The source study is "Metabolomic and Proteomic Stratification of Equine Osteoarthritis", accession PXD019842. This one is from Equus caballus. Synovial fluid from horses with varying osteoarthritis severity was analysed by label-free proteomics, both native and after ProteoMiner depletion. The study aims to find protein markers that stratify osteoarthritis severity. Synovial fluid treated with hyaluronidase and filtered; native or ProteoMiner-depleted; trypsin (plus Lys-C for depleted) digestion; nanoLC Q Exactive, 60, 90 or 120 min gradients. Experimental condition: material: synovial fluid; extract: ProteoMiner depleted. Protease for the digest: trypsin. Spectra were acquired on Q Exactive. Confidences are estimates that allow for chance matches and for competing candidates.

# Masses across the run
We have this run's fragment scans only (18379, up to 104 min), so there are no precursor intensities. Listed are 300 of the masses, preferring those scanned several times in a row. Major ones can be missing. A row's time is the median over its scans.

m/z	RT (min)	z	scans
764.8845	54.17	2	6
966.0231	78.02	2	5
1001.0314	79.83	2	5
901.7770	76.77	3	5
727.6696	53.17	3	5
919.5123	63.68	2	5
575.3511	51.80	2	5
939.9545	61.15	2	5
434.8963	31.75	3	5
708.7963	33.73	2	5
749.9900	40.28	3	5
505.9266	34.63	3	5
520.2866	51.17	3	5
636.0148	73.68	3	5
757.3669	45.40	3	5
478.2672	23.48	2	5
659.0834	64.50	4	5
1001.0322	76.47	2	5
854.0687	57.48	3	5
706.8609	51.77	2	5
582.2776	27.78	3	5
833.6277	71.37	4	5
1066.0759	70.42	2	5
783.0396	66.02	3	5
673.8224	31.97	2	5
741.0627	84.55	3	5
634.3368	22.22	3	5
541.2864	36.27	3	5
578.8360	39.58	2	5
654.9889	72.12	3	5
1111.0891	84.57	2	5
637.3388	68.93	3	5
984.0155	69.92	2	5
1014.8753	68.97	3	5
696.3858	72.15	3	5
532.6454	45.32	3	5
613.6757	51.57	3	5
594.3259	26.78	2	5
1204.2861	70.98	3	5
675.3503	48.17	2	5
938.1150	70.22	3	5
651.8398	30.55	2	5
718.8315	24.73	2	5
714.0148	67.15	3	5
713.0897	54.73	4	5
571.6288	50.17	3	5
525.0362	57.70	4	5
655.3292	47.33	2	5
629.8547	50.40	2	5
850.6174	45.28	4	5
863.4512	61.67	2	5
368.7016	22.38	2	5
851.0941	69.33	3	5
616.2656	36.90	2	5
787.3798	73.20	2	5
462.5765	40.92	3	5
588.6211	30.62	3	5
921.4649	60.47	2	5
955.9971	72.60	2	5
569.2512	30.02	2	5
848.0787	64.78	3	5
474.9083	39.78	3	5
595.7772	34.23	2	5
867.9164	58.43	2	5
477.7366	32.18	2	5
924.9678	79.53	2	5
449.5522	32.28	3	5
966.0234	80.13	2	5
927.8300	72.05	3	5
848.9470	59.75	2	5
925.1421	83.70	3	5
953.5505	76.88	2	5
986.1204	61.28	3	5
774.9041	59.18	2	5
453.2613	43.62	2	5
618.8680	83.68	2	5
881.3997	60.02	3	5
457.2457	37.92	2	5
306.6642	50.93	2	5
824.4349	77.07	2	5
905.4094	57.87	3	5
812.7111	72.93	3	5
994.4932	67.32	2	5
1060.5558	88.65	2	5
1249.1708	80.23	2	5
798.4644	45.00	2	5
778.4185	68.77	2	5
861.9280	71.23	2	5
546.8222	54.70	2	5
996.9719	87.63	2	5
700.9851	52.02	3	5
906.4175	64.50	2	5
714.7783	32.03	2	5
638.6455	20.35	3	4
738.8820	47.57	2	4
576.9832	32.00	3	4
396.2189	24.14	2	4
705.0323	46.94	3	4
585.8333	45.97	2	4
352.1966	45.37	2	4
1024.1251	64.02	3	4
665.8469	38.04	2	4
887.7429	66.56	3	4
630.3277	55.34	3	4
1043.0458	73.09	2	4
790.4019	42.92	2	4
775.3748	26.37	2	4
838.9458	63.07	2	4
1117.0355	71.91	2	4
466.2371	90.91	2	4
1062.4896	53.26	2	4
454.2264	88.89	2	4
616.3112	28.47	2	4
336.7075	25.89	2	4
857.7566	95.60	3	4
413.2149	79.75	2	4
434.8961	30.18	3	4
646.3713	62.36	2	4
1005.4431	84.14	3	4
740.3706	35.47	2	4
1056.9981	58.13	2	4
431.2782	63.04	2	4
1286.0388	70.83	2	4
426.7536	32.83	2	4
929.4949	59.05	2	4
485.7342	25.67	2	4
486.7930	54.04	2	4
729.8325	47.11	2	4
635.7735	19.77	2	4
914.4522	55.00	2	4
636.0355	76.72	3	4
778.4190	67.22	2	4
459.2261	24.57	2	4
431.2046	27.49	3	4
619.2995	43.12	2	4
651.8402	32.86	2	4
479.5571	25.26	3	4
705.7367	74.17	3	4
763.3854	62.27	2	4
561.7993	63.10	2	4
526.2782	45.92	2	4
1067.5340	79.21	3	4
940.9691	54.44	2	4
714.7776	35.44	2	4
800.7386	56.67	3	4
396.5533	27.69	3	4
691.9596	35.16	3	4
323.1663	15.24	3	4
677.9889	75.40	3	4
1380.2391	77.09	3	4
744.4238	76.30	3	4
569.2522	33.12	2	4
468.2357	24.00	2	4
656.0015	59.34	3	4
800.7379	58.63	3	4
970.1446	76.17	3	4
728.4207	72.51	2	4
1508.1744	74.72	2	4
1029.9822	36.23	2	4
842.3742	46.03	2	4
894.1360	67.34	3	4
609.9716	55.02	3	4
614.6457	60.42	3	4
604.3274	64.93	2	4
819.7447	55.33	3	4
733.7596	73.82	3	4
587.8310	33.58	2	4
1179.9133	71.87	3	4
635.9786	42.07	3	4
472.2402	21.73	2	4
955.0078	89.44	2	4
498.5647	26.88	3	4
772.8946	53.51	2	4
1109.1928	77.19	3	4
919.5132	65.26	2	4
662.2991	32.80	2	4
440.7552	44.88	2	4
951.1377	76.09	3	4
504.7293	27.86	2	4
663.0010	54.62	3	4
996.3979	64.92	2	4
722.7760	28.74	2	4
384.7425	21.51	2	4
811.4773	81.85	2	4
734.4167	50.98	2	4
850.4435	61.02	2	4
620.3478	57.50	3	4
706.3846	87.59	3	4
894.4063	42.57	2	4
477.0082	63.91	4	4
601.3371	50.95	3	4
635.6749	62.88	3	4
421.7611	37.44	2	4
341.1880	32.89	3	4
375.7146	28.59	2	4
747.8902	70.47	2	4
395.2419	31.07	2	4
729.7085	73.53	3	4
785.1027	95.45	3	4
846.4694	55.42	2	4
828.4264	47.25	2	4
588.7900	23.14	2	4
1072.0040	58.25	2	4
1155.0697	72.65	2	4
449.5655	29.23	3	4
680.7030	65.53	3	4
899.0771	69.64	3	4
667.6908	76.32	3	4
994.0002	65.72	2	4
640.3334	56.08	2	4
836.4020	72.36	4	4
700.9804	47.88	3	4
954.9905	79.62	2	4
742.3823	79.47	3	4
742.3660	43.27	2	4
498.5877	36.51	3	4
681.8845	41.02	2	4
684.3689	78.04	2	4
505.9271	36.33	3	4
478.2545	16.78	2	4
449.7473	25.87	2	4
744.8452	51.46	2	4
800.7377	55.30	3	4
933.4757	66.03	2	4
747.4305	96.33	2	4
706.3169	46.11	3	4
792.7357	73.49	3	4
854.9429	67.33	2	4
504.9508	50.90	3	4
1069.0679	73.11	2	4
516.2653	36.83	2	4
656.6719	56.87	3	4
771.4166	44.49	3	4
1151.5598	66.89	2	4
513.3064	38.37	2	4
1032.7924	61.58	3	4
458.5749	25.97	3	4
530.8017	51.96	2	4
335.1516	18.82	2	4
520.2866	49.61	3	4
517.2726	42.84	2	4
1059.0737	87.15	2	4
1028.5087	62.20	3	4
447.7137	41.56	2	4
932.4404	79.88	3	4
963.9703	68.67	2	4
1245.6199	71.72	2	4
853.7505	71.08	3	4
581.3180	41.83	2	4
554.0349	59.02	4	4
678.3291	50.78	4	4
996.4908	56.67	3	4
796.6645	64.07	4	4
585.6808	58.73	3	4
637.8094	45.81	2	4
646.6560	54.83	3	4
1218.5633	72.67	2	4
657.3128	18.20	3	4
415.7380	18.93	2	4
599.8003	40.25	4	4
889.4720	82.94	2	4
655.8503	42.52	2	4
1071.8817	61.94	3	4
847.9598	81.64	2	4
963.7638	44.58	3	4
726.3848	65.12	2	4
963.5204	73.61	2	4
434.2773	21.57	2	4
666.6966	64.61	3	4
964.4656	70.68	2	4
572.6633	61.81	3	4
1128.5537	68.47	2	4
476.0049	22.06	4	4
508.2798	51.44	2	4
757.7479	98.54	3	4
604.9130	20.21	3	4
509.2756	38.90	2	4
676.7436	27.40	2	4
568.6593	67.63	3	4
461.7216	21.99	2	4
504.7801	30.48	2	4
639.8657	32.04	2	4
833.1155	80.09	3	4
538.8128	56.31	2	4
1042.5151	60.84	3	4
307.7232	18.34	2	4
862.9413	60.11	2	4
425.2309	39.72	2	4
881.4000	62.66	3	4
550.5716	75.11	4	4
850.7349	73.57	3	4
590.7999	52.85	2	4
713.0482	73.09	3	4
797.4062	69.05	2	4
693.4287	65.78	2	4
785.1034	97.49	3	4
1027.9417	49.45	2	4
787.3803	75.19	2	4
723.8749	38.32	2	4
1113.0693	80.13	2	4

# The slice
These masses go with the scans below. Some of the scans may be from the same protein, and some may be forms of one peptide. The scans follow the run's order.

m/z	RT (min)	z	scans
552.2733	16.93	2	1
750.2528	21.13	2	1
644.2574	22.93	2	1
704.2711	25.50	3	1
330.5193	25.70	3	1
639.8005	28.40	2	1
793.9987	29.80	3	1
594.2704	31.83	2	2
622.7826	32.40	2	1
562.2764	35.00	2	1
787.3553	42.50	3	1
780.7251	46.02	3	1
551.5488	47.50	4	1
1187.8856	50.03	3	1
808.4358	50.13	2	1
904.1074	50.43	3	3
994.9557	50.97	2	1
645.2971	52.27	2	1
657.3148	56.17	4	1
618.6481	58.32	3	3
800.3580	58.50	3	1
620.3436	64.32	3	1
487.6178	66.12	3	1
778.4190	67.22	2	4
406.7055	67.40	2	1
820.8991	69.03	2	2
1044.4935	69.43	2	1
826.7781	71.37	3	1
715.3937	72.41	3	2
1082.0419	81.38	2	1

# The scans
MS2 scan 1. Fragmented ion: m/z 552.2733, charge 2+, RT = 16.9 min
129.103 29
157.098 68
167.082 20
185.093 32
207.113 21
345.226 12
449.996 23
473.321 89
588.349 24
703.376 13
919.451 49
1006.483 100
Interpreted peaks: y4 473.32 | y5 588.35 | y6 703.38 | y8 919.45 | y9 1006.48 | b2 185.09 | y1-H2O 129.10 | b2-H2O 167.08 | a2 157.10
Peptide call: PSSEDDIRGK
Assignment confidence: confident

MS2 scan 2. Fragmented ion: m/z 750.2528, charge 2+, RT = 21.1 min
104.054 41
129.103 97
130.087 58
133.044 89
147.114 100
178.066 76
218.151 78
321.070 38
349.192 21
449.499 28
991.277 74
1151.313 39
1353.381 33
Interpreted peaks: y1 147.11 | y2 218.15 | y3 349.19 | b2 321.07 | b8 991.28 | b9 1151.31 | b11 1353.38 | y1-H2O 129.10 | y1-NH3 130.09 | a1 133.04 | imm. M 104.05
Peptide call: C[Carbamidomethyl]C[Carbamidomethyl]ESTSEDC[Carbamidomethyl]MAK with a sodium ion in place of a proton (+21.982 Da) (unlocalised)
Assignment confidence: possible

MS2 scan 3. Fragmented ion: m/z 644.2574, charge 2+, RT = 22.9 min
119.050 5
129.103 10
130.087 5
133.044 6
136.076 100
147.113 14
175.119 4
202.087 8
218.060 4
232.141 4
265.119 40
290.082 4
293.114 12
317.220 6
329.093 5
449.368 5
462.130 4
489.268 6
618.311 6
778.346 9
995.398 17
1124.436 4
Interpreted peaks: y1 147.11 | y3 317.22 | y5 489.27 | y6 618.31 | y7 778.35 | y9 995.40 | y10 1124.44 | b2 293.11 | y1-H2O 129.10 | y1-NH3 130.09 | a2 265.12 | GC[Carbamidomethyl] internal 218.06 | C[Carbamidomethyl]E internal 290.08 | C[Carbamidomethyl]EGD internal 462.13 | imm. C(cam) 133.04 | imm. Y 136.08
Peptide call: YEGC[Carbamidomethyl]C[Carbamidomethyl]EGDAVK
Assignment confidence: confident

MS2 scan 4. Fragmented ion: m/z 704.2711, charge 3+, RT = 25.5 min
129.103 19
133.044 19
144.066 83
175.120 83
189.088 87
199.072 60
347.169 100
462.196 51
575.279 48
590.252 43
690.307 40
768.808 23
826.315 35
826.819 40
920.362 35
Interpreted peaks: y1 175.12 | y3 347.17 | y4 462.20 | y5 575.28 | y6 690.31 | y8 920.36 | y14^2+ 768.81 | y15^2+ 826.32 | b2-H2O 199.07 | a2 189.09 | imm. C(cam) 133.04 | y15^2+ M+1 826.82
Peptide call: DTDQDGRGDAC[Carbamidomethyl]DDDIDGDR
Assignment confidence: probable

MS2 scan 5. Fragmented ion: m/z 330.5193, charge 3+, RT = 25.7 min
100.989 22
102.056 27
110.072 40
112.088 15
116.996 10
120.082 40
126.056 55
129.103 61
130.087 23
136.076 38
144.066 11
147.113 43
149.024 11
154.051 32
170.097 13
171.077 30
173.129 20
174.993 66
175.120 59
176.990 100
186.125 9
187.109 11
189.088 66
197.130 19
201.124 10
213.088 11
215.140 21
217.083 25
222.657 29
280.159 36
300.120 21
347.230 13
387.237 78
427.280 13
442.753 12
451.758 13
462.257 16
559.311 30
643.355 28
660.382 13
Interpreted peaks: y1 175.12 | y3^2+ 222.66 | y5 660.38 | y6^2+ 387.24 | y7^2+ 451.76 | b2 217.08 | y3-NH3 427.28 | y5-NH3 643.36 | y7-H2O^2+ 442.75 | a2 189.09 | imm. E 102.06 | imm. R-NH3 112.09
Peptide call: SEISELRR
Assignment confidence: likely
Competing matches: SEITDLRR [unlikely]

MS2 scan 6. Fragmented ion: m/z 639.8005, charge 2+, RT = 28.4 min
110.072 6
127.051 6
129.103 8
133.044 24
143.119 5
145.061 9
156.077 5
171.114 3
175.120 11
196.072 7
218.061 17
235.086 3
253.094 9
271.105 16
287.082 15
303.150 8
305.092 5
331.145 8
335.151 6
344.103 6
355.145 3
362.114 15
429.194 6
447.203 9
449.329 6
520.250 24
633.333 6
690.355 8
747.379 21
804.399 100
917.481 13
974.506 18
Interpreted peaks: y1 175.12 | y6 520.25 | y7 633.33 | y8 690.36 | y9 747.38 | y10 804.40 | y11 917.48 | y12 974.51 | b2 145.06 | b3 305.09 | b4 362.11 | b2-H2O 127.05 | b3-H2O 287.08 | b4-H2O 344.10 | GI-CO internal 143.12 | GI internal 171.11 | C[Carbamidomethyl]G internal 218.06 | C[Carbamidomethyl]GI internal 331.15 | imm. C(cam) 133.04
Peptide call: GSC[Carbamidomethyl]GIGGGIGGGSSR
Assignment confidence: confident

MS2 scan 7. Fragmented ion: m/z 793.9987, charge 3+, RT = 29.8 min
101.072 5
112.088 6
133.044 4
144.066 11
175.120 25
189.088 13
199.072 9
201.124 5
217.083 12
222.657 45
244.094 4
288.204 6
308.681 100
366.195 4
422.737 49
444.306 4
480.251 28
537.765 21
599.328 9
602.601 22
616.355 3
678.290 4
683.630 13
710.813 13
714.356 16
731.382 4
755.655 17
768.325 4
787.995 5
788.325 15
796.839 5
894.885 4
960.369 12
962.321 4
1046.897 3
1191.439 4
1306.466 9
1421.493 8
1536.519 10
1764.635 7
Relative to scan 4, this peptide measures about 269.18 Da heavier. Shared peaks include scan 4's y1. Shifted by that mass: scan 4's y3 to 616.36 (y5 here), y4 to 731.38 (y6 here).
Interpreted peaks: y1 175.12 | y2 288.20 | y3 444.31 | y3^2+ 222.66 | y5 616.36 | y5^2+ 308.68 | y6 731.38 | y6^2+ 366.20 | y7^2+ 422.74 | y8^2+ 480.25 | y9^2+ 537.77 | y12^2+ 710.81 | y13^2+ 768.33 | y14^2+ 796.84 | y18^3+ 683.63 | y20^3+ 755.66 | b2 217.08 | b7 788.33 | b9 960.37 | b11 1191.44 | b12 1306.47 | b13 1421.49 | b14 1536.52 | b16 1764.64 | b19^2+ 1046.90 | y5-NH3 599.33 | y6-NH3 714.36 | y16-NH3^2+ 894.89 | b2-H2O 199.07 | a2 189.09 | prec-H2O^3+ 788.00 | DQ internal 244.09 | imm. Q 101.07 | imm. R-NH3 112.09 | imm. C(cam) 133.04
Peptide call: DTDQDGRGDAC[Carbamidomethyl]DDDIDGDRIR
Assignment confidence: confident

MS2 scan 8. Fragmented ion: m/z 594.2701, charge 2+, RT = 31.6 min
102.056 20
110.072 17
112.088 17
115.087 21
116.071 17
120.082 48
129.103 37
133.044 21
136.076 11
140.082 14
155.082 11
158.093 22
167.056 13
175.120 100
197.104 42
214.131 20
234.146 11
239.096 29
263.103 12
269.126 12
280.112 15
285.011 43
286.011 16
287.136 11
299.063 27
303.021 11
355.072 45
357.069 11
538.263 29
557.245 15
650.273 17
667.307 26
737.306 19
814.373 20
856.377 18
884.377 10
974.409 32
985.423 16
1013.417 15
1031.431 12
Interpreted peaks: y1 175.12 | y4 538.26 | y5 667.31 | y6 814.37 | y7 974.41 | b2 214.13 | b5 650.27 | b6 737.31 | b7 884.38 | b8 1013.42 | y1-NH3 158.09 | y2-NH3 287.14 | y8-NH3^2+ 557.25 | b2-NH3 197.10 | a7 856.38 | a8 985.42 | imm. E 102.06 | imm. R-NH3 112.09 | imm. F 120.08 | imm. C(cam) 133.04
Peptide call: GRC[Carbamidomethyl]FESFER
Assignment confidence: confident

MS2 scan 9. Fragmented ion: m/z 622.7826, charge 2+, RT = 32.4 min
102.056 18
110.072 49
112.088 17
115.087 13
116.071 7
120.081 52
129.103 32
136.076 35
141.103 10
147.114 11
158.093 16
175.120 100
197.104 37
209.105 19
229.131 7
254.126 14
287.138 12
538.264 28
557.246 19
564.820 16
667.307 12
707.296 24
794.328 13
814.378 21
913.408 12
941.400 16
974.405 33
Against scan 8, this peptide measures about 57.03 Da heavier. Recurring here: that scan's y1, y4, y5, y6 and y7. Shifted by that mass: that scan's b5 to 707.30, b6 to 794.33, b7 to 941.40.
Interpreted peaks: y1 175.12 | y4 538.26 | y5 667.31 | y6 814.38 | y7 974.41 | b5 707.30 | b6 794.33 | b7 941.40 | y1-NH3 158.09 | y2-NH3 287.14 | y8-NH3^2+ 557.25 | b2-NH3 254.13 | a7 913.41 | imm. E 102.06 | imm. R-NH3 112.09 | imm. F 120.08
Peptide call: [Carbamidomethyl]-GRC[Carbamidomethyl]FESFER
Assignment confidence: likely

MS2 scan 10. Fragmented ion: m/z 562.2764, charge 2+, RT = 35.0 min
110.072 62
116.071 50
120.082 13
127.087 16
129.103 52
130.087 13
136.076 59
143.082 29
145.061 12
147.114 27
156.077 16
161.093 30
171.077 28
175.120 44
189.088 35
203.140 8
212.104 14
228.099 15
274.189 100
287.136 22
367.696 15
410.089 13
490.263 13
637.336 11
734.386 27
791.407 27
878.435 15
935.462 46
Interpreted peaks: y1 175.12 | y2 274.19 | y4 490.26 | y5 637.34 | y6 734.39 | y6^2+ 367.70 | y7 791.41 | y8 878.44 | y9 935.46 | b2 189.09 | b2-H2O 171.08 | b3-H2O 228.10 | a2 161.09 | GS internal 145.06 | imm. F 120.08
Peptide call: STGSGPFTDVR
Assignment confidence: confident

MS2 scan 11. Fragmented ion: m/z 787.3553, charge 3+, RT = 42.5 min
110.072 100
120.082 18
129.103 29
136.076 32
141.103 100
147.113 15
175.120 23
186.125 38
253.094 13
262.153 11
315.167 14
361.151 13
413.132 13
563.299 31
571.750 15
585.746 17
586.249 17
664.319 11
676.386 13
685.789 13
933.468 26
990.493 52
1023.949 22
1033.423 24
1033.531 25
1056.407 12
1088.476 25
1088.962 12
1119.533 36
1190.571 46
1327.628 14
Interpreted peaks: y1 175.12 | y2 262.15 | y5 563.30 | y6 676.39 | y8 933.47 | y9 990.49 | y10 1119.53 | y11 1190.57 | y12 1327.63 | y12^2+ 664.32 | b1 186.13 | b2 315.17 | b8 1033.42 | b9^2+ 585.75 | b11^2+ 685.79 | DH internal 253.09 | imm. H 110.07 | b9^2+ M+1 586.25
Peptide call: [Carbamidomethyl]-KEDSC[Carbamidomethyl]QLDHAEGPC[Carbamidomethyl]LGMISR
Assignment confidence: probable

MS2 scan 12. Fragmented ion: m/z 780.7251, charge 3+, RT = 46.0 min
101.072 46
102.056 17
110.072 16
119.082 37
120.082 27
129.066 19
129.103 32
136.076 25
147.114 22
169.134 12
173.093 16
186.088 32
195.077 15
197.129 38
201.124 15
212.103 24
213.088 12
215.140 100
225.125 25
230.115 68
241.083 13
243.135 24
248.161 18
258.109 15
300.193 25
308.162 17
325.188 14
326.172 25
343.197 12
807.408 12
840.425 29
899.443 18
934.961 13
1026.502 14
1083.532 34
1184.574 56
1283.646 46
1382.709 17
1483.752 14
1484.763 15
Interpreted peaks: y1 147.11 | y2 248.16 | y7 840.43 | y8 1026.50 | y9 1083.53 | y10 1184.57 | y11 1283.65 | y12 1382.71 | y13 1483.75 | y16^2+ 899.44 | y17^2+ 934.96 | b2 243.14 | y1-H2O 129.10 | b2-H2O 225.13 | b3-H2O 326.17 | a1 102.06 | a2 215.14 | AG internal 129.07 | GQ internal 186.09 | TV internal 201.12 | TQ-H2O internal 212.10 | TQ internal 230.12 | QE internal 258.11 | TVV internal 300.19 | LTQ-H2O internal 325.19 | LTQ internal 343.20 | imm. Q 101.07 | imm. Y 136.08 | y13 M+1 1484.76
Peptide call: ELTQAGQETVVTGWGYRSETK
Assignment confidence: confident

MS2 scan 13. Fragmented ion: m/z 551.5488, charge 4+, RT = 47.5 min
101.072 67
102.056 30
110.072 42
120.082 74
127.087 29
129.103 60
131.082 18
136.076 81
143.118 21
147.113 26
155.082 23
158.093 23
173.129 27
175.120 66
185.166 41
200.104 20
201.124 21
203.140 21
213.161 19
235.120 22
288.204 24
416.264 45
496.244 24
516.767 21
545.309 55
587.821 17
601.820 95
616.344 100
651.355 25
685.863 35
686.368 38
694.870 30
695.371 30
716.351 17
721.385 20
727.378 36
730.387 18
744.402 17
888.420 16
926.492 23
Interpreted peaks: y1 175.12 | y2 288.20 | y3 416.26 | y4 545.31 | y5 616.34 | y6 744.40 | b11^2+ 601.82 | b12^2+ 651.36 | b13^2+ 694.87 | b14^2+ 730.39 | y1-NH3 158.09 | y6-NH3 727.38 | b13-H2O^2+ 685.86 | b14-H2O^2+ 721.39 | a2 143.12 | GP-CO internal 127.09 | GP internal 155.08 | AQ internal 200.10 | PH internal 235.12 | imm. Q 101.07 | imm. E 102.06 | imm. H 110.07 | b13-H2O^2+ M+1 686.37 | b13^2+ M+1 695.37
Peptide call: LGPHAEELRAQVSAQAEQLR
Assignment confidence: probable

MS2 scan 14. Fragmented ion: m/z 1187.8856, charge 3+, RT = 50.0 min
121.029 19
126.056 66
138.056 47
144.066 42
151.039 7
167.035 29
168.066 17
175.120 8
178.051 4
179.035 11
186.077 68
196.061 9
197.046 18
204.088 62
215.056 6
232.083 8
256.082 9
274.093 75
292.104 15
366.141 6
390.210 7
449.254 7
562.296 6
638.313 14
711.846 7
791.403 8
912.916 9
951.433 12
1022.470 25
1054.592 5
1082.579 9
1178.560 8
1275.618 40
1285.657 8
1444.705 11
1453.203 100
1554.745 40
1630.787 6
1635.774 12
Interpreted peaks: none
Peptide call: no reliable match

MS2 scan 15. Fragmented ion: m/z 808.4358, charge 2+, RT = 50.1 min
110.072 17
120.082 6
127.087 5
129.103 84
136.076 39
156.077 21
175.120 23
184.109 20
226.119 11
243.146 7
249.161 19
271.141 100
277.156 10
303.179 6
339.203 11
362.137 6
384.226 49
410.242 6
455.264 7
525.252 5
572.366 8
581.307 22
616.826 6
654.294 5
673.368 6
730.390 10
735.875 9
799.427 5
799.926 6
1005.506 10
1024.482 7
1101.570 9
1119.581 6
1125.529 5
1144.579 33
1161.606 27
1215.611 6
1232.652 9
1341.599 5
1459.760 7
Interpreted peaks: y1 175.12 | y2 303.18 | y4 572.37 | y9 1161.61 | y9^2+ 581.31 | y10 1232.65 | y10^2+ 616.83 | y11^2+ 673.37 | y12 1459.76 | y12^2+ 730.39 | b2 271.14 | b3 384.23 | b4 455.26 | y9-NH3 1144.58 | y10-NH3 1215.61 | a1 129.10 | a2 243.15 | prec-H2O^2+ 799.43 | prec-NH3^2+ 799.93 | imm. F 120.08
Peptide call: [Carbamidomethyl]-VNLAPFSEELRQR
Assignment confidence: probable

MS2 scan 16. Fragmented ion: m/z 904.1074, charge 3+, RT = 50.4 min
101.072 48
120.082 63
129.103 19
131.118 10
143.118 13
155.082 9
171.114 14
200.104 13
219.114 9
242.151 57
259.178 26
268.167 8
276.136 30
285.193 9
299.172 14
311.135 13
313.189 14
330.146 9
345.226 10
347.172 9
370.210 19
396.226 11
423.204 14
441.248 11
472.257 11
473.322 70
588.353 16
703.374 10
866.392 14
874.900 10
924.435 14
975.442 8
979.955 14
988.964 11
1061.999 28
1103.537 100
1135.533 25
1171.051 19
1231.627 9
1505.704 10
Against scan 1, this peptide measures about 1606.77 Da heavier. Shared peaks include that scan's y4, y5 and y6.
Interpreted peaks: y4 473.32 | y5 588.35 | y6 703.37 | y10 1103.54 | y11 1231.63 | y13 1505.70 | y15^2+ 874.90 | y16^2+ 924.44 | y19^2+ 1135.53 | y20^2+ 1171.05 | b3 242.15 | b4 370.21 | b5 441.25 | y1-H2O 129.10 | y15-NH3^2+ 866.39 | y17-NH3^2+ 979.96 | a2 101.07 | GL-CO internal 143.12 | GL internal 171.11 | QA internal 200.10 | AF internal 219.11 | FQ internal 276.14 | GLQ internal 299.17 | LQA internal 313.19 | QAF internal 347.17 | FFQ internal 423.20 | imm. F 120.08
Peptide call: AGLQAFFQVQDC[Carbamidomethyl]NKPSSEDDIRGK
Assignment confidence: probable

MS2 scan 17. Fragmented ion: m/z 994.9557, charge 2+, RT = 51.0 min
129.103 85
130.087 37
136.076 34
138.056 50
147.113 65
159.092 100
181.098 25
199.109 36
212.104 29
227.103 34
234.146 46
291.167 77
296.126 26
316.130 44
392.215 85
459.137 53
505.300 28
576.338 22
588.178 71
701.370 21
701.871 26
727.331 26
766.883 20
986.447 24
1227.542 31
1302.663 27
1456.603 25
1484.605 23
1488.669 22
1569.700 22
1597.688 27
Interpreted peaks: y1 147.11 | y2 234.15 | y3 291.17 | y4 392.22 | y5 505.30 | y6 576.34 | y12 1302.66 | y13^2+ 701.37 | b3 459.14 | b4 588.18 | b12 1484.61 | b13 1597.69 | y1-H2O 129.10 | y1-NH3 130.09 | a13 1569.70 | prec-NH3^2+ 986.45 | EW internal 316.13 | PRGC[Carbamidomethyl]QQ internal 727.33 | imm. W 159.09 | y13^2+ M+1 701.87
Peptide call: C[Pyro-carbamidomethyl]EWEVPRGC[Carbamidomethyl]QQALTGSK
Assignment confidence: likely

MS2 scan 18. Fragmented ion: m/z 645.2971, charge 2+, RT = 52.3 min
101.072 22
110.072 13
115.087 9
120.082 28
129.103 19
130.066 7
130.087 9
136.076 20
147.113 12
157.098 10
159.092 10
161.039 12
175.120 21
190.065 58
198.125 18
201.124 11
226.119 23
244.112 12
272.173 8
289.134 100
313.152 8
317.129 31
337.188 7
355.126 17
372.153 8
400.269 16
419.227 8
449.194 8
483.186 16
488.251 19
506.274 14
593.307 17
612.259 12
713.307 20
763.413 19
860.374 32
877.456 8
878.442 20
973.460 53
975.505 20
Interpreted peaks: y1 175.12 | y4 449.19 | y5 612.26 | y6 713.31 | y7 860.37 | y8 973.46 | b2 317.13 | a1 190.07 | a2 289.13 | imm. F 120.08 | imm. Y 136.08
Peptide call: [Carbamidomethyl]-C[Carbamidomethyl]VLFTYGGC[Carbamidomethyl]R
Assignment confidence: possible

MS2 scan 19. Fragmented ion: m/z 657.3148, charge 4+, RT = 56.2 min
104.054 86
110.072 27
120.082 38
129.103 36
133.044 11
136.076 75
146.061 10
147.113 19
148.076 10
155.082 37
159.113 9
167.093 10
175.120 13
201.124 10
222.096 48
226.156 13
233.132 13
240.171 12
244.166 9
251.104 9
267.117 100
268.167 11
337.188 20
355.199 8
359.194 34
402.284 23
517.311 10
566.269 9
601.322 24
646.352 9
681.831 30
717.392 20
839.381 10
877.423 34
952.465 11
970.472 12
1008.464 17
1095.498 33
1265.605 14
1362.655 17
Interpreted peaks: y1 147.11 | y3 402.28 | y4 517.31 | y5 646.35 | y6 717.39 | y7 877.42 | y8 1008.46 | y9 1095.50 | y11 1265.61 | y12 1362.66 | y12^2+ 681.83 | y1-H2O 129.10 | a2 267.12 | PG internal 155.08 | SL internal 201.12 | YS internal 251.10 | LPG internal 268.17 | GSLP internal 355.20 | imm. M 104.05 | imm. H 110.07 | imm. F 120.08 | imm. C(cam) 133.04 | imm. Y 136.08
Peptide call: MYSVNGHAFGSLPGLSMC[Carbamidomethyl]AEDRVK
Assignment confidence: probable

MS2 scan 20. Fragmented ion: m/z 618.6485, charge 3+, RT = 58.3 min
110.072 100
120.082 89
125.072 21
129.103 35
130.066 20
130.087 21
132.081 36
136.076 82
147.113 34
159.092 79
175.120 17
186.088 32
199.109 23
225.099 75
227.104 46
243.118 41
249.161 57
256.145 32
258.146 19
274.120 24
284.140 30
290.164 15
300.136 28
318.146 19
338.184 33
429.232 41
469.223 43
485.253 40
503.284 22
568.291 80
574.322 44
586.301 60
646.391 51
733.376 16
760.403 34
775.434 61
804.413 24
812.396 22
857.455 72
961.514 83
Interpreted peaks: y1 147.11 | y4 503.28 | y5 574.32 | y6 760.40 | y7 857.46 | y7^2+ 429.23 | b2 225.10 | b3 338.18 | b4 485.25 | b5 586.30 | b7 812.40 | y1-H2O 129.10 | y1-NH3 130.09 | y2-H2O 258.15 | b5-H2O 568.29 | AN internal 186.09 | TP internal 199.11 | PE internal 227.10 | PW-CO internal 256.15 | PW internal 284.14 | ANPW internal 469.22 | imm. H 110.07 | imm. F 120.08 | imm. W 159.09
Peptide call: HSIFTPEANPWANLEK
Assignment confidence: confident

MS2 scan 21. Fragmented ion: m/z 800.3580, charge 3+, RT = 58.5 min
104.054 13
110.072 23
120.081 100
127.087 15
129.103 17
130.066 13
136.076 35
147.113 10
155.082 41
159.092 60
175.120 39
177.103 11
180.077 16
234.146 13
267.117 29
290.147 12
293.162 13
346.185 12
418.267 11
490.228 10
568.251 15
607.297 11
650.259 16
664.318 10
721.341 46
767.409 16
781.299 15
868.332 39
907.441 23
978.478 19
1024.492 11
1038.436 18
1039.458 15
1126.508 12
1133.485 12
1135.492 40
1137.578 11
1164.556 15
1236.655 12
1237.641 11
Compared with scan 19, the neutral mass is about 227.18 Da lighter. Shifted by that mass: scan 19's y7 to 650.26 (y5 here), y8 to 781.30 (y6 here), y9 to 868.33 (y7 here), y11 to 1038.44 (y9 here), y12 to 1135.49 (y10 here).
Interpreted peaks: y1 175.12 | y2 290.15 | y4 490.23 | y5 650.26 | y6 781.30 | y7 868.33 | y9 1038.44 | y10 1135.49 | y10^2+ 568.25 | b11-H2O 1133.49 | a2 267.12 | PG-CO internal 127.09 | PG internal 155.08 | imm. M 104.05 | imm. H 110.07 | imm. F 120.08 | imm. Y 136.08
Peptide call: MYSVNGHAFGSLPGLSMC[Carbamidomethyl]AEDR
Assignment confidence: probable
Further peaks fit a co-eluting peptide: LAVTTHGSPC[Carbamidomethyl]LVWASSDAEALSK, charge 3, m/z 800.74; its peaks: y1 147.11 | y2 234.15 | y4 418.27 | b8 767.41 | y9 907.44 | y10 978.48 | b10 1024.49 | b11 1137.58 | y11 1164.56

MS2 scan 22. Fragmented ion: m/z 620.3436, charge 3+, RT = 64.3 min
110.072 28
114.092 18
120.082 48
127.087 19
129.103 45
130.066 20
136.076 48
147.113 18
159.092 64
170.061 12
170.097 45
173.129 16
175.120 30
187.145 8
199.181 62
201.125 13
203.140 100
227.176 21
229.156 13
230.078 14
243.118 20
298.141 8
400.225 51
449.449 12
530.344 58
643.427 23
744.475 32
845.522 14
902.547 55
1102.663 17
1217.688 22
Interpreted peaks: y1 175.12 | y4 530.34 | y5 643.43 | y6 744.48 | y7 845.52 | y8 902.55 | y10 1102.66 | y11 1217.69 | b2 227.18 | a2 199.18 | SL-CO internal 173.13 | SL internal 201.13 | DN internal 230.08 | imm. W 159.09
Peptide call: LLDNWDSLGTTLGK[Carbamidomethyl]LR
Assignment confidence: likely

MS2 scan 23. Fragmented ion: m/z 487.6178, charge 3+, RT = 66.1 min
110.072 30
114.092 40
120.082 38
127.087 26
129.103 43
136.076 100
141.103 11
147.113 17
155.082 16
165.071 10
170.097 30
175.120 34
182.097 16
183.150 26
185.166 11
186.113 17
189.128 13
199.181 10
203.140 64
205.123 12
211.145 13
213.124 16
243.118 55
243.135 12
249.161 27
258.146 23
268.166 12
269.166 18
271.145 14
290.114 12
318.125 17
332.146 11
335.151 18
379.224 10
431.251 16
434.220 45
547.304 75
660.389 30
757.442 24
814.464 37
Interpreted peaks: y1 175.12 | y2 335.15 | y3 434.22 | y4 547.30 | y5 660.39 | y6 757.44 | y6^2+ 379.22 | y7 814.46 | y2-NH3 318.13 | a2 249.16 | SGL internal 258.15 | IGP internal 268.17 | imm. Y 136.08
Peptide call: LYSGLIGPLIVC[Carbamidomethyl]R
Assignment confidence: confident

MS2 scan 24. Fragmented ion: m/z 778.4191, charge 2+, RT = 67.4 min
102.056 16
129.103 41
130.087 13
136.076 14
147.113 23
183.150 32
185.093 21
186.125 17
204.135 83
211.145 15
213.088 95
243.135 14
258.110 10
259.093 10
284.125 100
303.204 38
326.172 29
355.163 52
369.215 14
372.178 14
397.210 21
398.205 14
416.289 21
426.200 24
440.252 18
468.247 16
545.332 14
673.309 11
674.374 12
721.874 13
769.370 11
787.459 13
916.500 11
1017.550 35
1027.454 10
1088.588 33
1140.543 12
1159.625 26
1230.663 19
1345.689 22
Interpreted peaks: y1 147.11 | y2 204.14 | y3 303.20 | y4 416.29 | y5 545.33 | y6 674.37 | y7 787.46 | y8 916.50 | y9 1017.55 | y10 1088.59 | y11 1159.63 | y12 1230.66 | y13 1345.69 | y14^2+ 721.87 | b2 211.15 | b3 326.17 | b4 397.21 | b5 468.25 | b8 769.37 | b11 1140.54 | y1-H2O 129.10 | y1-NH3 130.09 | y2-H2O 186.13 | a2 183.15 | a4 369.22 | a5 440.25 | PD-CO internal 185.09 | PD internal 213.09 | EL internal 243.14 | DAA internal 258.11 | EE internal 259.09 | PDA internal 284.13 | PDAA internal 355.16 | ELE internal 372.18 | PDAAA internal 426.20 | imm. E 102.06
Peptide call: LPDAAATELEELVGK
Assignment confidence: confident

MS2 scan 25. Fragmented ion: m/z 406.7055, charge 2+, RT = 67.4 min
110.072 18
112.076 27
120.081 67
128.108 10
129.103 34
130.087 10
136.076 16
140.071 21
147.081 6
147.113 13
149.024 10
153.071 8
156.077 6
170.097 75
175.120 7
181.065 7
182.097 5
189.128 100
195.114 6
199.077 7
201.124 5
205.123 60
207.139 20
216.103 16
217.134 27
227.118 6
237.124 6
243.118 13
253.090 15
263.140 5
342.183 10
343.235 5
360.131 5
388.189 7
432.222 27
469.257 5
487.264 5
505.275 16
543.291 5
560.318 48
Interpreted peaks: none
Peptide call: unknown

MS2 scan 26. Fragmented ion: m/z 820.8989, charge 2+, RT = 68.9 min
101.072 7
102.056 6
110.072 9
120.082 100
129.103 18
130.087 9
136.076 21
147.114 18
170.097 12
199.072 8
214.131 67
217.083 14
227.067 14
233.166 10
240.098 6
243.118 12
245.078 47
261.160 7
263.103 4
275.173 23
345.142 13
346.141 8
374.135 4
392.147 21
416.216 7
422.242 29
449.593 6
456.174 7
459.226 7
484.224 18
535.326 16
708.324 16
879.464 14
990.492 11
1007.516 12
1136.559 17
Interpreted peaks: y1 147.11 | y3 275.17 | y4 422.24 | y5 535.33 | y8 879.46 | y9 1007.52 | y10 1136.56 | b2 245.08 | b3 392.15 | y1-H2O 129.10 | y1-NH3 130.09 | y9-NH3 990.49 | b2-H2O 227.07 | b3-H2O 374.14 | a1 102.06 | a2 217.08 | FL-CO internal 233.17 | FL internal 261.16 | DF internal 263.10 | EQS internal 345.14 | imm. Q 101.07 | imm. F 120.08
Peptide call: EDFLEQSEQLFGAK
Assignment confidence: confident

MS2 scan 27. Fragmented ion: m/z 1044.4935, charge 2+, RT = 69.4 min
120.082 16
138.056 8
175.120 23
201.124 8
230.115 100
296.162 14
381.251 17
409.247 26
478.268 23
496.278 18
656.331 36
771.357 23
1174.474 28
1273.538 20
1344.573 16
Interpreted peaks: y1 175.12 | y5 656.33 | y6 771.36 | y9 1174.47 | y10 1273.54 | y11 1344.57 | b3 296.16 | b4 409.25 | b5 496.28 | b5-H2O 478.27 | a4 381.25 | LS internal 201.12 | imm. F 120.08
Peptide call: [Gln->pyro-Glu]-QALLSFTAVC[Carbamidomethyl]QDDGTWHR
Assignment confidence: confident

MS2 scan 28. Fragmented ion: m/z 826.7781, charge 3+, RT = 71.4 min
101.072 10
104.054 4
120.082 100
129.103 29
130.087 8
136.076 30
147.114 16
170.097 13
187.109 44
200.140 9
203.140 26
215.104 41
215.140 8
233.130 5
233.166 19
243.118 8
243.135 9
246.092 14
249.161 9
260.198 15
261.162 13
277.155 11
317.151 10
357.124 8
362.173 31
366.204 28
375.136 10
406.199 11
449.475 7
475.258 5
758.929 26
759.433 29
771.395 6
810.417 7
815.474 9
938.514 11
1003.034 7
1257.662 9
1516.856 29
Interpreted peaks: y1 147.11 | y2 260.20 | y7 815.47 | y13 1516.86 | y13^2+ 758.93 | b2 215.10 | b3 362.17 | b4 475.26 | y1-H2O 129.10 | y1-NH3 130.09 | a2 187.11 | LE-CO internal 215.14 | FL-CO internal 233.17 | LE internal 243.14 | MN internal 246.09 | FL internal 261.16 | EMN-H2O internal 357.12 | EMN internal 375.14 | imm. Q 101.07 | imm. M 104.05 | imm. F 120.08 | imm. Y 136.08 | y13^2+ M+1 759.43
Peptide call: DVFLEMNIPYSVVRGEQIQLK
Assignment confidence: probable

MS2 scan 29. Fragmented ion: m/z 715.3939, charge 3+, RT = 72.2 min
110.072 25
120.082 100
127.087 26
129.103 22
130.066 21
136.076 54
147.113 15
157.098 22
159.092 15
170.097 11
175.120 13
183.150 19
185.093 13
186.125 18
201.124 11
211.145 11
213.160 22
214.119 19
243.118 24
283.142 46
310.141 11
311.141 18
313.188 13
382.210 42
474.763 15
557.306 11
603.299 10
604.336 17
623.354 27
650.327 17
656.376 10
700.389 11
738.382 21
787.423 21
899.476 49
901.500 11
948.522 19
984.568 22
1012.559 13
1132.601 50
Interpreted peaks: y1 175.12 | y5 623.35 | y6 738.38 | y8 948.52 | y8^2+ 474.76 | y10 1132.60 | b4 557.31 | b5 656.38 | b7 899.48 | b8 1012.56 | a8 984.57 | imm. F 120.08 | imm. W 159.09
Peptide call: [Carbamidomethyl]-RITEVWGIPSPIDTVFTR
Assignment confidence: possible
Competing matches: RITE[Carbamidomethyl]VWGIPSPIDTVFTR [unlikely]

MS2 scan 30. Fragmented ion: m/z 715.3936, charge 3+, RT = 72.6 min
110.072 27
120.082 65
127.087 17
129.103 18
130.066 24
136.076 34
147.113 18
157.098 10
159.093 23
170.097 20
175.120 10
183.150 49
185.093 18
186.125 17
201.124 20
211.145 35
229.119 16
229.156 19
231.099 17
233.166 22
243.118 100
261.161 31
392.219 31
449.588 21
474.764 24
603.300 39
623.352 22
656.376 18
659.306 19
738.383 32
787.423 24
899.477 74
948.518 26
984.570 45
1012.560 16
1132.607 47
Interpreted peaks: y1 175.12 | y5 623.35 | y6 738.38 | y8 948.52 | y8^2+ 474.76 | y10 1132.61 | b5 656.38 | b7 899.48 | b8 1012.56 | a8 984.57 | imm. F 120.08 | imm. W 159.09
Peptide call: [Carbamidomethyl]-RITEVWGIPSPIDTVFTR
Assignment confidence: unlikely
Competing matches: RITE[Carbamidomethyl]VWGIPSPIDTVFTR [unlikely]

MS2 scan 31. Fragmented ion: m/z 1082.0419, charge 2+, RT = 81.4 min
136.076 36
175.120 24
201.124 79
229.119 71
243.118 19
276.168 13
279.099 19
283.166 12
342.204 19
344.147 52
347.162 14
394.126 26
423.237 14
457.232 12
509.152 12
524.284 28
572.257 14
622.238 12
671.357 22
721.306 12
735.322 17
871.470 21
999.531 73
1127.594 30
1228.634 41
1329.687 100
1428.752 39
Interpreted peaks: y1 175.12 | y2 276.17 | y3 423.24 | y4 524.28 | y5 671.36 | y7 871.47 | y9 999.53 | y10 1127.59 | y11 1228.63 | y12 1329.69 | y13 1428.75 | b2 229.12 | b3 342.20 | b4 457.23 | b5 572.26 | b6 735.32 | a2 201.12 | DY internal 279.10 | LDD internal 344.15 | DDY internal 394.13 | imm. Y 136.08
Peptide call: DILDDYVTTQGASLFTFTR
Assignment confidence: confident

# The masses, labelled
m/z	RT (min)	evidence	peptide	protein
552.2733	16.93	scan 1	PSSEDDIRGK	Ceruloplasmin (F6PQ46)
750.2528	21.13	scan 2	C[Carbamidomethyl]C[Carbamidomethyl]ESTSEDC[Carbamidomethyl]MAK plus a sodium ion in place of a proton (+21.982 Da), site not determined (only a guess)	Vitamin D-binding protein (F6T0P6), if the peptide is right
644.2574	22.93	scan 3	YEGC[Carbamidomethyl]C[Carbamidomethyl]EGDAVK	AFM
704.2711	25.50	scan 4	DTDQDGRGDAC[Carbamidomethyl]DDDIDGDR	COMP
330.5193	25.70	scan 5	SEISELRR (uncertain)	KRT14 of Homo sapiens (or a close relative), a contaminant, if the peptide is right
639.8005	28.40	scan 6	GSC[Carbamidomethyl]GIGGGIGGGSSR	KRT14 of Homo sapiens (or a close relative), a contaminant
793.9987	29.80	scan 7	DTDQDGRGDAC[Carbamidomethyl]DDDIDGDRIR	COMP
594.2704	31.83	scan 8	GRC[Carbamidomethyl]FESFER	SMB domain-containing protein (F6VTD3)
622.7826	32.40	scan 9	[Carbamidomethyl]-GRC[Carbamidomethyl]FESFER (uncertain)	SMB domain-containing protein (F6VTD3), if the peptide is right
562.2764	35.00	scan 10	STGSGPFTDVR	FN1
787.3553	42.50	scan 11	[Carbamidomethyl]-KEDSC[Carbamidomethyl]QLDHAEGPC[Carbamidomethyl]LGMISR	AMBP
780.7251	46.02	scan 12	ELTQAGQETVVTGWGYRSETK	PROC
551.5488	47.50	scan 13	LGPHAEELRAQVSAQAEQLR	APOA4
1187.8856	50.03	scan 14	not assigned	-
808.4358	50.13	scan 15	[Carbamidomethyl]-VNLAPFSEELRQR	APOA1
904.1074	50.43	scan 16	AGLQAFFQVQDC[Carbamidomethyl]NKPSSEDDIRGK	Ceruloplasmin (F6PQ46)
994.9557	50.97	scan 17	C[Pyro-carbamidomethyl]EWEVPRGC[Carbamidomethyl]QQALTGSK (uncertain)	Sushi domain-containing protein (F6YWC0), if the peptide is right
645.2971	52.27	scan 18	[Carbamidomethyl]-C[Carbamidomethyl]VLFTYGGC[Carbamidomethyl]R (uncertain)	AMBP, if the peptide is right
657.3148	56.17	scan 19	MYSVNGHAFGSLPGLSMC[Carbamidomethyl]AEDRVK	Ceruloplasmin (F6PQ46)
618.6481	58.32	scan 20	HSIFTPEANPWANLEK	PLG
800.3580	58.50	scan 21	MYSVNGHAFGSLPGLSMC[Carbamidomethyl]AEDR	Ceruloplasmin (F6PQ46)
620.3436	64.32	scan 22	LLDNWDSLGTTLGK[Carbamidomethyl]LR (uncertain)	APOA1, if the peptide is right
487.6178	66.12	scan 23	LYSGLIGPLIVC[Carbamidomethyl]R	Ceruloplasmin (F6PQ46)
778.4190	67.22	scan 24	LPDAAATELEELVGK	Vitamin D-binding protein (F6T0P6)
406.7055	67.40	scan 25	not assigned	-
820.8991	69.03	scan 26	EDFLEQSEQLFGAK	SERPINF2
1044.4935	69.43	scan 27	[Gln->pyro-Glu]-QALLSFTAVC[Carbamidomethyl]QDDGTWHR	C1R
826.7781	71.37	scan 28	DVFLEMNIPYSVVRGEQIQLK	Complement C5 (A0A9L0RMF3)
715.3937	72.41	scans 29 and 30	[Carbamidomethyl]-RITEVWGIPSPIDTVFTR (site uncertain)	SMB domain-containing protein (F6VTD3)
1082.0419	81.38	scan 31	DILDDYVTTQGASLFTFTR	PLG

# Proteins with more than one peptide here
- Scans 1, 16, 19, 21 and 23: 5 peptides of Ceruloplasmin (CP, F6PQ46). These scans cover residues 258-281, 345-368 and 887-899 of its 1066 residues.
- Scans 4 and 7: 2 peptides of Cartilage oligomeric matrix protein (COMP, F6U3D3). These scans cover residues 365-385 of its 761 residues.
- Scans 8 and 29: 2 peptides of SMB domain-containing protein (F6VTD3). These scans cover residues 72-80 and 150-167 of its 374 residues. Scans 9 and 30 may belong here too.
- Scans 20 and 31: 2 peptides of Plasminogen (PLG, A0A9L0SQ87). These scans cover residues 87-105 and 581-596 of its 878 residues.